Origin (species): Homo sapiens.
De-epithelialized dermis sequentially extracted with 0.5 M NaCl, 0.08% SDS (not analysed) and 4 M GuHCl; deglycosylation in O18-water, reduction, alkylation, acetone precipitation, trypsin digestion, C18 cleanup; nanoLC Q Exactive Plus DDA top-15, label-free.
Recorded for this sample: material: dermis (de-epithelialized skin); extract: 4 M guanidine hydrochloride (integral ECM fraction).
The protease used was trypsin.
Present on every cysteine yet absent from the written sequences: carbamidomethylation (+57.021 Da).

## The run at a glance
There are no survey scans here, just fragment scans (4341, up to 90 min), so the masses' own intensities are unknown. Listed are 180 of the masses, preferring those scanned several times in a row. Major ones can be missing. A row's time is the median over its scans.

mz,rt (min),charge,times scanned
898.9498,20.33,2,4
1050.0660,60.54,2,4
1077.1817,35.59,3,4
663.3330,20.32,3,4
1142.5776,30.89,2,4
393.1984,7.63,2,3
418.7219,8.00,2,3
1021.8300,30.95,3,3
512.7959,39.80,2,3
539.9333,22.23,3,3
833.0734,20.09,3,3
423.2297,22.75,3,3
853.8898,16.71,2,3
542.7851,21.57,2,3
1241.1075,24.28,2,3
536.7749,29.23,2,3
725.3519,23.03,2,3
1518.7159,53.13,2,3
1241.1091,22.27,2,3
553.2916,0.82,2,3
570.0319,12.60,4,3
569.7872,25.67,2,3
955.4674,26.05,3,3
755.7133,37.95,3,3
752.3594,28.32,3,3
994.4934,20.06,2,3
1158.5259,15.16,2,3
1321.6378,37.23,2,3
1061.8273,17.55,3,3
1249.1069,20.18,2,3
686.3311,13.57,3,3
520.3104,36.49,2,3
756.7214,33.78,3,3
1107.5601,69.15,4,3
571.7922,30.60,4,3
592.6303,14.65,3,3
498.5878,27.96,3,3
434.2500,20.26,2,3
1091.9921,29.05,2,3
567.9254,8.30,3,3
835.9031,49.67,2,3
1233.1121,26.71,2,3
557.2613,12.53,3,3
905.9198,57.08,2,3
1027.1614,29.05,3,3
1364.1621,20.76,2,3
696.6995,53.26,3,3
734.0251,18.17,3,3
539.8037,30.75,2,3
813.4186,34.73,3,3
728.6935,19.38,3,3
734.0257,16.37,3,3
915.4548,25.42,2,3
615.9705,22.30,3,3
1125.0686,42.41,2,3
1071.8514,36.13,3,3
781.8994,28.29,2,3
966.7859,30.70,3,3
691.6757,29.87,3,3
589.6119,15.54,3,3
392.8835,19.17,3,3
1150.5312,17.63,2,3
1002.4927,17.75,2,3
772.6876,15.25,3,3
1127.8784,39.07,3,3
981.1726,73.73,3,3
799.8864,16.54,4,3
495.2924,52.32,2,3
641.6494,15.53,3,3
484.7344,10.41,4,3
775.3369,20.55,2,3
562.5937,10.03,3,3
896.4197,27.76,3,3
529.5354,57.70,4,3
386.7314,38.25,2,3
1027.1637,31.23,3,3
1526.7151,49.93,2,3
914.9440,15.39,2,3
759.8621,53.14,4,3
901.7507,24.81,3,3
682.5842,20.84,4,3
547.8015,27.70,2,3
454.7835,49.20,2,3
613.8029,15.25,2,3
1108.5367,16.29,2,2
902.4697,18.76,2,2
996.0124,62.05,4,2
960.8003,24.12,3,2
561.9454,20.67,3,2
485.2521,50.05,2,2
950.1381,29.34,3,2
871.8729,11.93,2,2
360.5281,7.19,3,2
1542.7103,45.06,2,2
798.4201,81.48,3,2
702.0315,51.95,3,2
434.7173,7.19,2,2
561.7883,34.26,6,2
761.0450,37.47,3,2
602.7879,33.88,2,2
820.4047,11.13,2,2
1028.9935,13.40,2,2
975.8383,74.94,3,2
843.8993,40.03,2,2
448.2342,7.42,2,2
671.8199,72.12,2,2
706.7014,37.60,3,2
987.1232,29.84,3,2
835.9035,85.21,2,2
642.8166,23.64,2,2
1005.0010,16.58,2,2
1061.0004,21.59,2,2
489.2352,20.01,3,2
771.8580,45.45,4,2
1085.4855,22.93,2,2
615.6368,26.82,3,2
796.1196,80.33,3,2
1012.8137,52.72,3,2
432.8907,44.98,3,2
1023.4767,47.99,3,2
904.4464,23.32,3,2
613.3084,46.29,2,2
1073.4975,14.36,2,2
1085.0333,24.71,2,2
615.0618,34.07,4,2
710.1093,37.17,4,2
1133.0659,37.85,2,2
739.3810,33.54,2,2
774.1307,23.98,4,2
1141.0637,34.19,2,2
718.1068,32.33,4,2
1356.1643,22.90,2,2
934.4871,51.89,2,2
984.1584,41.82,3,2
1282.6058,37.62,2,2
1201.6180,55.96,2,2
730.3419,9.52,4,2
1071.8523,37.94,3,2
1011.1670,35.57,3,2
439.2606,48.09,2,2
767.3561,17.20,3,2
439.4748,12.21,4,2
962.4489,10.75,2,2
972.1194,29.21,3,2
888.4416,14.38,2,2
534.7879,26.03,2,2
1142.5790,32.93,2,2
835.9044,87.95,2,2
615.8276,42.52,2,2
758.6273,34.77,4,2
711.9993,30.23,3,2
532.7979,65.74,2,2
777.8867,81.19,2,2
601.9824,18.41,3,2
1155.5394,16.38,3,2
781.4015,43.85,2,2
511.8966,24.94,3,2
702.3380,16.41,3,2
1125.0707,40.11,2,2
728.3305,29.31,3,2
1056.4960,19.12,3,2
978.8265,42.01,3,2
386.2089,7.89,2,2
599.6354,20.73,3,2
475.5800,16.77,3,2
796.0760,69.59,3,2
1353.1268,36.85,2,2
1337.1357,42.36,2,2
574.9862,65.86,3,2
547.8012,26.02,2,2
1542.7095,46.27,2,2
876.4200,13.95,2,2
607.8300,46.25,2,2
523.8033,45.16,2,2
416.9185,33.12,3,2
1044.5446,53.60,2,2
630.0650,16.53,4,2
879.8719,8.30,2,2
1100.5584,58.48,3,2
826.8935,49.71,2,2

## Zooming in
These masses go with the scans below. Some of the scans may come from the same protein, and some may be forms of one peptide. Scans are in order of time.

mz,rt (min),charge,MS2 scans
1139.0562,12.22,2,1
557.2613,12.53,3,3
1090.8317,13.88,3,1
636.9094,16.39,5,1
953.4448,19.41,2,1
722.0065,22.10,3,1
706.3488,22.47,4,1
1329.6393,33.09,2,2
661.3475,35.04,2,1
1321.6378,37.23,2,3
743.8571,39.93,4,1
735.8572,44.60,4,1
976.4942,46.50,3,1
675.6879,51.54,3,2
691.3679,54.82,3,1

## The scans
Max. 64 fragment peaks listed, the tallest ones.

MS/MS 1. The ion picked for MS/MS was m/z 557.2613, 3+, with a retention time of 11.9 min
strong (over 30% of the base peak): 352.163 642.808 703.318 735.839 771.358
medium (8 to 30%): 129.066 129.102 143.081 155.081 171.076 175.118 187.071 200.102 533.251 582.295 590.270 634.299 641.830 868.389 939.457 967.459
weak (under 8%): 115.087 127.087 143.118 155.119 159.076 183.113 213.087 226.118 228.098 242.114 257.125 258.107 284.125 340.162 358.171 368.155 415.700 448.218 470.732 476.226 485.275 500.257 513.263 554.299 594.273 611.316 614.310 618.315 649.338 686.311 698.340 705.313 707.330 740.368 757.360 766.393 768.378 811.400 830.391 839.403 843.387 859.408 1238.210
Fragment assignments:
115.09	AA-CO internal
127.09	PG-CO internal
129.07	b2
143.08	AA internal
155.08	PG internal
159.08	GE-CO internal
171.08	P(+15.99)G internal
175.12	y1
187.07	GE internal
200.10	b3
228.10	P(+15.99)GG internal
257.13	b4
258.11	AGE internal
284.13	GEP internal
340.16	b8-NH3^2
352.16	y7^2
368.16	b5-H2O
476.23	y4
533.25	y5
582.30	PGRDGV internal
590.27	y6
634.30	y13-NH3^2
642.81	y13^2
703.32	y7
707.33	y14^2
735.84	y15^2
771.36	y16^2
859.41	y9
868.39	b10
939.46	a11
967.46	b11
Leading candidate: GAAGEPGRDGVP(+15.99)GGP(+15.99)GMR 70%

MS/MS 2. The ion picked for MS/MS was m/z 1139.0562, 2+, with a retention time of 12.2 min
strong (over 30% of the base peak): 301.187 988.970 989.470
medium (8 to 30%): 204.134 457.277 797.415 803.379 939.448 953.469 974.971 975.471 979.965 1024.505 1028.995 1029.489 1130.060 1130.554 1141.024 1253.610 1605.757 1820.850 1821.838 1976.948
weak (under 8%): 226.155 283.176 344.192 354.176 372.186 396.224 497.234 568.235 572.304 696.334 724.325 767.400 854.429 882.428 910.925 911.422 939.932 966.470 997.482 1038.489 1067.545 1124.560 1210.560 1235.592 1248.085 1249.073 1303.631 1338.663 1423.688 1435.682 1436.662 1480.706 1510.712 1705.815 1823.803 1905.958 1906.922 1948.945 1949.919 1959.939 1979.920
Fragment assignments:
204.13	y2
226.16	PK internal
283.18	y3-H2O
301.19	y3
344.19	a5
354.18	b5-H2O
372.19	b5
396.22	P(+15.99)GPK internal
457.28	y5
497.23	PGADGV internal
572.30	y6
767.40	b9
797.42	y9
854.43	y10
910.93	b21^2
911.42	b21^2 isotope
939.45	b11
953.47	y21^2
979.97	b23-H2O^2
988.97	b23^2
989.47	b23^2 isotope
1024.51	y12
1067.55	b12
1124.56	b13
1130.06	parent-H2O^2
1130.55	parent-NH3^2
1210.56	y14
1235.59	b14-H2O
1253.61	b14
1338.66	y15
1423.69	b16
1435.68	y16-H2O
1436.66	y16-NH3
1480.71	b17
1510.71	y17
1705.82	b20
1820.85	b21
1821.84	b21 isotope
1948.95	a23
1976.95	b23
Leading candidate: GGLGSP(+15.99)GPKGDKGEP(+15.99)GGPGADGVPGK 35%

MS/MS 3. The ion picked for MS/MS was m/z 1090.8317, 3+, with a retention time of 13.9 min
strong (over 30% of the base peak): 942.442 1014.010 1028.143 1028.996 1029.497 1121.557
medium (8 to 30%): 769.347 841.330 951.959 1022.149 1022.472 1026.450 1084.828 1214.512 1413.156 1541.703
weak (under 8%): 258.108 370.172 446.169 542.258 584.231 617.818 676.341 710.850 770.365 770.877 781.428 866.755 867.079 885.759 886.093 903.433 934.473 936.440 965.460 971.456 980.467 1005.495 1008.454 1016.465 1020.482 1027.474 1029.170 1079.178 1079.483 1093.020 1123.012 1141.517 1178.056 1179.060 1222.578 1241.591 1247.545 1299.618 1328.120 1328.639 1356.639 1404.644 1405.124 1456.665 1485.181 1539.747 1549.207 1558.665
Fragment assignments:
258.11	P(+15.99)GS internal
446.17	b5
542.26	PGSDGK internal
617.82	y13^2
710.85	y15^2
903.43	y19^2
934.47	y10
951.96	y20^2
971.46	y21-H2O^2
980.47	y21^2
1020.48	y22-NH3^2
1028.14	y34^3
1029.00	y22^2
1029.50	y22^2 isotope
1084.83	parent-H2O^3
1093.02	y23^2
1121.56	y24^2
1179.06	y25^2
1214.51	b14
1222.58	y26^2
1299.62	y28^2
1328.12	y29^2
1356.64	y30^2
1404.64	y31-NH3^2
1413.16	y31^2
1456.67	y32^2
1485.18	y33^2
1541.70	y34^2
Leading candidate: GMP(+15.99)GSP(+15.99)GGPGSDGKPGPP(+15.99)GSQGESGRP(+15.99)GPPGPSGPR 35%; alternatively GMP(+15.99)GSP(+15.99)GGPGSDGKPGPP(+15.99)GSQGESGRPGPP(+15.99)GPSGPR 35%
Too few site-determining ions to place the modification firmly.

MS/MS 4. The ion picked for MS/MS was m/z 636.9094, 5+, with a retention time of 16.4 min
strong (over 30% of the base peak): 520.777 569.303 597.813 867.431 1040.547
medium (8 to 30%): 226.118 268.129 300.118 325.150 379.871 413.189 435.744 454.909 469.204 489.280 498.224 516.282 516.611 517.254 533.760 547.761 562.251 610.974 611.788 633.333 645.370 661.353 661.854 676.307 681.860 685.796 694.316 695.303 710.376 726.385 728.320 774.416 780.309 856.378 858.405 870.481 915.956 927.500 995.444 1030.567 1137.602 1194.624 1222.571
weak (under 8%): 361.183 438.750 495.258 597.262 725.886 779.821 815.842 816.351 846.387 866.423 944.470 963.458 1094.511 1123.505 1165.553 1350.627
Fragment assignments:
226.12	PQ internal
268.13	GPP(+15.99) internal
300.12	P(+15.99)GE internal
325.15	GGPP(+15.99) internal
361.18	y3
379.87	y11^3
435.74	y8^2
454.91	y14^3
469.20	PP(+15.99)GGSG internal
489.28	y4
495.26	PP(+15.99)GVAG internal
520.78	y10^2
562.25	b13^2
569.30	y11^2
597.81	y12^2
610.97	y20^3
611.79	b14^2
633.33	y13^2
645.37	y6
681.86	y14^2
710.38	y15^2
856.38	b10
867.43	y19^2
870.48	y8
915.96	y20^2
927.50	y9
944.47	y21^2
1040.55	y10
1123.51	b13
1137.60	y11
1194.62	y12
1222.57	b14
1350.63	b16
Leading candidate: GAP(+15.99)GEKGEGGPP(+15.99)GVAGPP(+15.99)GGSGPAGPP(+15.99)GPQGVKGER 30%

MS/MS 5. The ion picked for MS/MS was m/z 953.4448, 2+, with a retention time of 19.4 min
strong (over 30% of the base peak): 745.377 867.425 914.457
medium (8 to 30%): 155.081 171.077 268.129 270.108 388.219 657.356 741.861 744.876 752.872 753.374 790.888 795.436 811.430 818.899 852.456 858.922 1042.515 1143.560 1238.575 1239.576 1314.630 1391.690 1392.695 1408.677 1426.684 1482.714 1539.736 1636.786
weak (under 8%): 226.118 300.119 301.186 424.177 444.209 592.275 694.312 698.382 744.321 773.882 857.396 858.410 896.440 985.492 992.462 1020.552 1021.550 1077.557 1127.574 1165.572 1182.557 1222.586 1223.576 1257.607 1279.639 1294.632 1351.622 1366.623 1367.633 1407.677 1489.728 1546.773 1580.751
Fragment assignments:
155.08	GP internal
171.08	P(+15.99)G internal
226.12	GPA internal
270.11	b3
301.19	y3
388.22	y4
424.18	b5
592.28	b7
657.36	y7
741.86	y17^2
818.90	y19^2
858.41	y20-H2O^2
858.92	y20-NH3^2
867.43	y20^2
896.44	y10-H2O
914.46	y10
985.49	y11
1042.52	y12
1143.56	y13
1257.61	y14
1314.63	y15
1482.71	y17
1539.74	y18
1636.79	y19
Leading candidate: DGPPGPAGNTGAP(+15.99)GSP(+15.99)GVSGPK 40%

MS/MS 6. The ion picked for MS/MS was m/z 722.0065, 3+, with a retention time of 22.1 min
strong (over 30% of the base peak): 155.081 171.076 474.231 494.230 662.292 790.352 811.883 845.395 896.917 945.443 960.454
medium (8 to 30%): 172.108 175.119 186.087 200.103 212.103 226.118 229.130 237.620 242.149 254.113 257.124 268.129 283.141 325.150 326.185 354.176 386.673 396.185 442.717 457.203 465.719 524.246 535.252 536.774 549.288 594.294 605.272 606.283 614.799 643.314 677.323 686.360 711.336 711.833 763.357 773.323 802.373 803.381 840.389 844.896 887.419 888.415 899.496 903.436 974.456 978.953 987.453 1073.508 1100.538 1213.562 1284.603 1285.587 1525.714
Fragment assignments:
155.08	GP internal
171.08	P(+15.99)G internal
172.11	a3
175.12	y1
186.09	QG internal
200.10	b3
226.12	AGP internal
229.13	a4
237.62	y4^2
242.15	LQ internal
257.12	b4
268.13	GPP(+15.99) internal
325.15	GPP(+15.99)G internal
326.19	a5
354.18	b5
386.67	y7-H2O^2
457.20	y4-NH3
474.23	y4
524.25	b7
535.25	PP(+15.99)GPP(+15.99)G internal
605.27	y5
662.29	y6
763.36	y16-H2O^2
773.32	y7-NH3
790.35	y7
811.88	y17-H2O^2
840.39	y18-H2O^2
896.92	y19-H2O^2
903.44	y8
945.44	y20-H2O^2
960.45	y9
974.46	y21-NH3^2
1073.51	y10
1213.56	y12-H2O
1284.60	y13-H2O
1285.59	y13-NH3
1525.71	y16-H2O
Leading candidate: GAAGPP(+15.99)GPP(+15.99)GAAGTP(+15.99)GLQGMP(+15.99)GER 35%

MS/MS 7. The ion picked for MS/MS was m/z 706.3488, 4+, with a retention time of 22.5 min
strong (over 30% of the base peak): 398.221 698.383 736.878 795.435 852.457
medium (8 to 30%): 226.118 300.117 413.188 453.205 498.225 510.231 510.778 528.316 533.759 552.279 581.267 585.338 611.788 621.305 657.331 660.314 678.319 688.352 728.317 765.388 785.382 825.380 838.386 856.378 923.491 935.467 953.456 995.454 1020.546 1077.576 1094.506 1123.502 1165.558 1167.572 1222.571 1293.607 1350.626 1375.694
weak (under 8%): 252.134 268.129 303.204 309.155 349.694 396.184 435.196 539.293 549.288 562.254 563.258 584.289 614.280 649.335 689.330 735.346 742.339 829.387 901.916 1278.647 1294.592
Fragment assignments:
226.12	PQ internal
252.13	GPP internal
268.13	GPP(+15.99) internal
300.12	P(+15.99)GE internal
303.20	y3
309.16	GPPG internal
349.69	y7^2
396.18	P(+15.99)GPQ internal
398.22	y8^2
453.21	P(+15.99)GPQG internal
510.78	y11^2
528.32	y5
539.29	y12^2
552.28	P(+15.99)GPQGV internal
562.25	b13^2
585.34	y6
611.79	b14^2
614.28	P(+15.99)GEKGE internal
688.35	y16^2
698.38	y7
736.88	y17^2
742.34	b8
765.39	y18^2
795.44	y8
852.46	y9
856.38	b10
901.92	b22^2
923.49	y10
935.47	y22^2
1020.55	y11
1077.58	y12
1123.50	b13
1222.57	b14
1278.65	y15
1293.61	b15
1350.63	b16
1375.69	y16
Leading candidate: GAP(+15.99)GEKGEGGPP(+15.99)GVAGPPGGSGPAGPP(+15.99)GPQGVK 60%

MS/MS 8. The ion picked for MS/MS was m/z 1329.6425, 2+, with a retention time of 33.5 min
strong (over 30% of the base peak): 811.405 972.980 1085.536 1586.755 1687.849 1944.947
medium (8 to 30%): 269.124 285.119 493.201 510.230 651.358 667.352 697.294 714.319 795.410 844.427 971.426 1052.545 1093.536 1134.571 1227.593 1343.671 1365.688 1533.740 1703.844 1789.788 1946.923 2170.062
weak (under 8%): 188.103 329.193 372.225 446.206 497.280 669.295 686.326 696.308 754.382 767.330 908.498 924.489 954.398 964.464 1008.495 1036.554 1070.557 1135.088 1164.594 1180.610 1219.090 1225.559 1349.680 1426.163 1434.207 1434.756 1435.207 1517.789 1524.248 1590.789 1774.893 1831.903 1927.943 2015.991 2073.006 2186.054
Fragment assignments: nothing assigned
Leading candidate: unknown

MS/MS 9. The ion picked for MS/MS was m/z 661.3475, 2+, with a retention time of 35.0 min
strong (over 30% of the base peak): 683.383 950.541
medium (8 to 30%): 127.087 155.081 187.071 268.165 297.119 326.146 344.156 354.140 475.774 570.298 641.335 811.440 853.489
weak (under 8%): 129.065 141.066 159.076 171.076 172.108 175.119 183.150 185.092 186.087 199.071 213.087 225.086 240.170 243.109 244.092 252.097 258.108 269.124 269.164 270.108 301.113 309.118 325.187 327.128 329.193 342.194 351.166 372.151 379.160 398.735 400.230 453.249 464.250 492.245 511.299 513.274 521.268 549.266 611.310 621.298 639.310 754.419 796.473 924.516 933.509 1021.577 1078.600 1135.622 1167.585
Fragment assignments:
127.09	PG-CO internal
129.07	GA internal
155.08	PG internal
159.08	a2
171.08	P(+15.99)G internal
175.12	y1
186.09	GGA internal
187.07	b2
244.09	b3
268.17	PGL internal
301.11	b4
329.19	y3
342.19	y7^2
344.16	a5
354.14	b5-H2O
372.15	b5
398.74	y8^2
400.23	y4
475.77	y10^2
611.31	a8
621.30	b8-H2O
639.31	b8
683.38	y7
796.47	y8
853.49	y9
933.51	y10-NH3
950.54	y10
1021.58	y11
1078.60	y12
1135.62	y13
Leading candidate: GEGGAPGLP(+15.99)GIAGPR 70%

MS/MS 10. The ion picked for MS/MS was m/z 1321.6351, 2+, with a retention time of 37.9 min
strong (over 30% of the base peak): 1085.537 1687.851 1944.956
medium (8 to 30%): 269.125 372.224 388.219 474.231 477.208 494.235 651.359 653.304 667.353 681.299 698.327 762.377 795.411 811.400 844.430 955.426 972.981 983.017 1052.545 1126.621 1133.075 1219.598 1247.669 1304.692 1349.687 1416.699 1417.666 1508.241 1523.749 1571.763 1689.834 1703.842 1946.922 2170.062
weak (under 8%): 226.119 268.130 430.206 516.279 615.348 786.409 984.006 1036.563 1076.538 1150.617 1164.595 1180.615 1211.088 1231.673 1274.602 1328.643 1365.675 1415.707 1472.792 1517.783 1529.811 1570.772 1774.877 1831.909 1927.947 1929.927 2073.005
Fragment assignments:
226.12	PGA internal
268.13	P(+15.99)GP internal
269.13	PGN internal
494.24	PGNPGA internal
651.36	y7
681.30	b8-NH3
698.33	b8
795.41	y9
844.43	y19^2
955.43	b11
972.98	y22^2
1036.56	y12
1076.54	y25-H2O^2
1085.54	y25^2
1211.09	y28-NH3^2
1219.60	y28^2
1349.69	y15
1517.78	y17
1687.85	y19
1774.88	y20
1831.91	y21
1927.95	y22-NH3
1944.96	y22
2073.01	y24
2170.06	y25
Leading candidate: GFPGNPGAP(+15.99)GSP(+15.99)GPAGQQGAIGSPGPAGPR 35%

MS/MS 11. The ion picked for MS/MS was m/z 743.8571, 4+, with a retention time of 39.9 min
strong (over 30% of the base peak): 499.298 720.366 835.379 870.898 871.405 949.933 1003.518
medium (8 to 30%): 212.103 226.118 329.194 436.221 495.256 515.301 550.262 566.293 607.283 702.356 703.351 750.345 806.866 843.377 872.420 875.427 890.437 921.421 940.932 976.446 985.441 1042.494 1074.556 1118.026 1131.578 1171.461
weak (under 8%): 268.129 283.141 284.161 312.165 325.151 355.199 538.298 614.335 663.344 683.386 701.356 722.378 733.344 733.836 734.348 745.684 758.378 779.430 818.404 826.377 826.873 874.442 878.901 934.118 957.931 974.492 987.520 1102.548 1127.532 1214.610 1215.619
Fragment assignments:
226.12	PQ internal
268.13	b3
283.14	GPQ internal
284.16	GLP(+15.99) internal
312.17	y3-NH3
325.15	b4
329.19	y3
355.20	P(+15.99)GLA internal
436.22	y9^2
499.30	y5
550.26	b6
566.29	P(+15.99)GPQGL internal
607.28	b7
701.36	y7
702.36	b8-H2O
720.37	b8
733.34	y15-H2O^2
733.84	y15-NH3^2
758.38	y8
806.87	y16^2
826.38	y17-H2O^2
826.87	y17-NH3^2
835.38	y17^2
870.90	y18^2
871.41	y18^2 isotope
872.42	b10-H2O
890.44	b10
921.42	y19^2
940.93	y20-H2O^2
949.93	y20^2
976.45	y21-H2O^2
1003.52	b11
1042.49	y11
1074.56	b12
1118.03	y24-H2O^2
1127.53	b25-H2O^2
1131.58	b13
1214.61	b14-H2O
1215.62	b14-H2O isotope
Leading candidate: GPP(+15.99)GPQGLP(+15.99)GLAGTAGEP(+15.99)GRDGNP(+15.99)GSDGLPGR 70%

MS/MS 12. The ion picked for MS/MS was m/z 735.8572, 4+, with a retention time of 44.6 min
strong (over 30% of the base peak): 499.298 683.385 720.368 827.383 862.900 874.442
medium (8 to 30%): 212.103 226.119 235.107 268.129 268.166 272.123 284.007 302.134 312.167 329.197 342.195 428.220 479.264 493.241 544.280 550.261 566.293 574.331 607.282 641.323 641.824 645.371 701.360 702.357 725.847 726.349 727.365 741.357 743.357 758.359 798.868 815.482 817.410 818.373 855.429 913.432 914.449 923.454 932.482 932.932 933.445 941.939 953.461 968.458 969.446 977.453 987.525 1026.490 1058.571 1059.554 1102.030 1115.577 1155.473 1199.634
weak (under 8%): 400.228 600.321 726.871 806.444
Fragment assignments:
212.10	NP internal
226.12	PQ internal
268.13	b3
268.17	GLP internal
312.17	y3-NH3
329.20	y3
428.22	y9^2
493.24	PP(+15.99)GPQ internal
499.30	y5
550.26	b6
566.29	P(+15.99)GPQGL internal
607.28	b7
701.36	y7
702.36	b8-H2O
720.37	b8
741.36	y8-NH3
798.87	y16^2
817.41	b9
818.37	y17-H2O^2
827.38	y17^2
855.43	y9
862.90	y18^2
874.44	b10
913.43	y19^2
932.93	y20-H2O^2
941.94	y20^2
968.46	y21-H2O^2
977.45	y21^2
987.53	b11
1026.49	y11
1058.57	b12
1102.03	y24-H2O^2
1115.58	b13
Leading candidate: GPP(+15.99)GPQGLPGLAGTAGEP(+15.99)GRDGNPGSDGLPGR 65%

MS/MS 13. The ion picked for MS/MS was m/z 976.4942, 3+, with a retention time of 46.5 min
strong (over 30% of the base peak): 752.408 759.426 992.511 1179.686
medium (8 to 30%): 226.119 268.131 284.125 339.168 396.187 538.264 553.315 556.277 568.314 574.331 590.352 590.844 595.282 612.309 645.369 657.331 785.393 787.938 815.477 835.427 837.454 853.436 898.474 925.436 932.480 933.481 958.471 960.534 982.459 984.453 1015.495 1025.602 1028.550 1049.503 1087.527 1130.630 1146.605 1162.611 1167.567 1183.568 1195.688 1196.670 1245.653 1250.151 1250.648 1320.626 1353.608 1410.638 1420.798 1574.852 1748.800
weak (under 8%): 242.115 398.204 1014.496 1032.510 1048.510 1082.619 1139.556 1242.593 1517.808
Fragment assignments:
226.12	GAP internal
242.12	P(+15.99)GA internal
268.13	GPP(+15.99) internal
284.13	PGE internal
339.17	PP(+15.99)GA internal
396.19	QGPP(+15.99) internal
556.28	PGEKGS internal
574.33	y6
590.35	y13^2
645.37	y7
759.43	y17^2
787.94	y18^2
815.48	y9
984.45	b11
1025.60	y11
1082.62	y12
1179.69	y13
1250.15	y28^2
1250.65	y28^2 isotope
1353.61	b15
1410.64	b16
1420.80	y16
1574.85	y18
1748.80	b20
Leading candidate: GDAGQPGEKGSP(+15.99)GAQGPP(+15.99)GAPGPLGIAGITGAR 30%

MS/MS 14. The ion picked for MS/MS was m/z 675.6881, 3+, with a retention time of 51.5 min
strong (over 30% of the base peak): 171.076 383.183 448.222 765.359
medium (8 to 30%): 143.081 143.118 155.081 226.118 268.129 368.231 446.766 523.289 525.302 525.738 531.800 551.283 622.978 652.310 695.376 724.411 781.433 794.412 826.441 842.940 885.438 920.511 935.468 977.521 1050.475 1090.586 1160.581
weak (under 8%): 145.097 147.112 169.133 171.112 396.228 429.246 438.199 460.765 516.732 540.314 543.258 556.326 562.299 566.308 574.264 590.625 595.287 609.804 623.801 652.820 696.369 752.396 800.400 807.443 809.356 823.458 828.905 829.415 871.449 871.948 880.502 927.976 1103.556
Fragment assignments:
143.12	a2
147.11	y1
171.11	b2
226.12	GPA internal
383.18	y7^2
448.22	y4
525.30	P(+15.99)P(+15.99)GIK internal
595.29	y5
652.31	y6
765.36	y7
842.94	y17^2
871.45	y18^2
871.95	y18^2 isotope
927.98	y19^2
935.47	y9
1090.59	b12
1103.56	y11
1160.58	y12
Leading candidate: GLP(+15.99)GP(+15.99)P(+15.99)GIKGPAGIP(+15.99)GFP(+15.99)GMK 60%; alternatively GLP(+15.99)GPP(+15.99)GIKGP(+15.99)AGIP(+15.99)GFP(+15.99)GMK 10%
Too few site-determining ions to place the modification firmly.

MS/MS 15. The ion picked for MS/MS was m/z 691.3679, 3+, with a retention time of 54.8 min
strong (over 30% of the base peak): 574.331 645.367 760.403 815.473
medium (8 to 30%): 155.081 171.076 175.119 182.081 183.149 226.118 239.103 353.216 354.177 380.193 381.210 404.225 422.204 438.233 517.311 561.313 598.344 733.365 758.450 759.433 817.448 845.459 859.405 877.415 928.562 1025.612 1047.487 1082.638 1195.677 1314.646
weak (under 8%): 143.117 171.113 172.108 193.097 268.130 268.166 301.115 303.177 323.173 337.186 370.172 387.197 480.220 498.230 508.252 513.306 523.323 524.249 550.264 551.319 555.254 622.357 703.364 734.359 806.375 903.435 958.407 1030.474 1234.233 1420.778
Fragment assignments:
143.12	LG-CO internal
155.08	PG internal
171.08	P(+15.99)G internal
171.11	LG internal
175.12	y1
226.12	PGA internal
268.13	P(+15.99)GP internal
268.17	GPL internal
303.18	y3
323.17	PPGA internal
354.18	PGAQ internal
370.17	b5
380.19	QGPP internal
387.20	y4-NH3
404.23	y4
438.23	P(+15.99)GPLG internal
480.22	b6-H2O
498.23	b6
508.25	PGAQGP internal
513.31	y11^2
517.31	y5
551.32	P(+15.99)GPLGI internal
555.25	b7
574.33	y6
598.34	y13^2
645.37	y7
758.45	y8
759.43	y17^2
806.38	b10
815.47	y9
859.41	b11-H2O
877.42	b11
928.56	y10
1025.61	y11
1047.49	b13
1082.64	y12
1195.68	y13
1314.65	b16
1420.78	y16
Leading candidate: GSPGAQGPPGAP(+15.99)GPLGIAGITGAR 90%

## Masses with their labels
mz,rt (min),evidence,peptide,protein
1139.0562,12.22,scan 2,GGLGSP(+15.99)GPKGDKGEP(+15.99)GGPGADGVPGK (only a guess),"COL3A1, if the peptide is right"
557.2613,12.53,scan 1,GAAGEPGRDGVP(+15.99)GGP(+15.99)GMR (uncertain),"COL3A1, if the peptide is right"
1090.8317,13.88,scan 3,GMP(+15.99)GSP(+15.99)GGPGSDGKPGPP(+15.99)GSQGESGRP(+15.99)GPPGPSGPR (only a guess),"COL3A1, if the peptide is right"
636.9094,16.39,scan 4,GAP(+15.99)GEKGEGGPP(+15.99)GVAGPP(+15.99)GGSGPAGPP(+15.99)GPQGVKGER (only a guess),"COL3A1, if the peptide is right"
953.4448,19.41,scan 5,DGPPGPAGNTGAP(+15.99)GSP(+15.99)GVSGPK (only a guess),"COL3A1, if the peptide is right"
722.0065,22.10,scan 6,GAAGPP(+15.99)GPP(+15.99)GAAGTP(+15.99)GLQGMP(+15.99)GER (only a guess),"COL3A1, if the peptide is right"
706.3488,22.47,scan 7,GAP(+15.99)GEKGEGGPP(+15.99)GVAGPPGGSGPAGPP(+15.99)GPQGVK (uncertain),"COL3A1, if the peptide is right"
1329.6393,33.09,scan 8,unlabelled,-
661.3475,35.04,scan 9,GEGGAPGLP(+15.99)GIAGPR (uncertain),"COL3A1, if the peptide is right"
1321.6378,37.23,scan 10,GFPGNPGAP(+15.99)GSP(+15.99)GPAGQQGAIGSPGPAGPR (only a guess),"COL3A1, if the peptide is right"
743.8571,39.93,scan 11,GPP(+15.99)GPQGLP(+15.99)GLAGTAGEP(+15.99)GRDGNP(+15.99)GSDGLPGR (uncertain),"COL3A1, if the peptide is right"
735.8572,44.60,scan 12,GPP(+15.99)GPQGLPGLAGTAGEP(+15.99)GRDGNPGSDGLPGR (uncertain),"COL3A1, if the peptide is right"
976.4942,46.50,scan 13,GDAGQPGEKGSP(+15.99)GAQGPP(+15.99)GAPGPLGIAGITGAR (only a guess),"COL3A1, if the peptide is right"
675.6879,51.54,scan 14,GLP(+15.99)GP(+15.99)P(+15.99)GIKGPAGIP(+15.99)GFP(+15.99)GMK (uncertain),"COL3A1, if the peptide is right"
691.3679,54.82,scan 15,GSPGAQGPPGAP(+15.99)GPLGIAGITGAR,COL3A1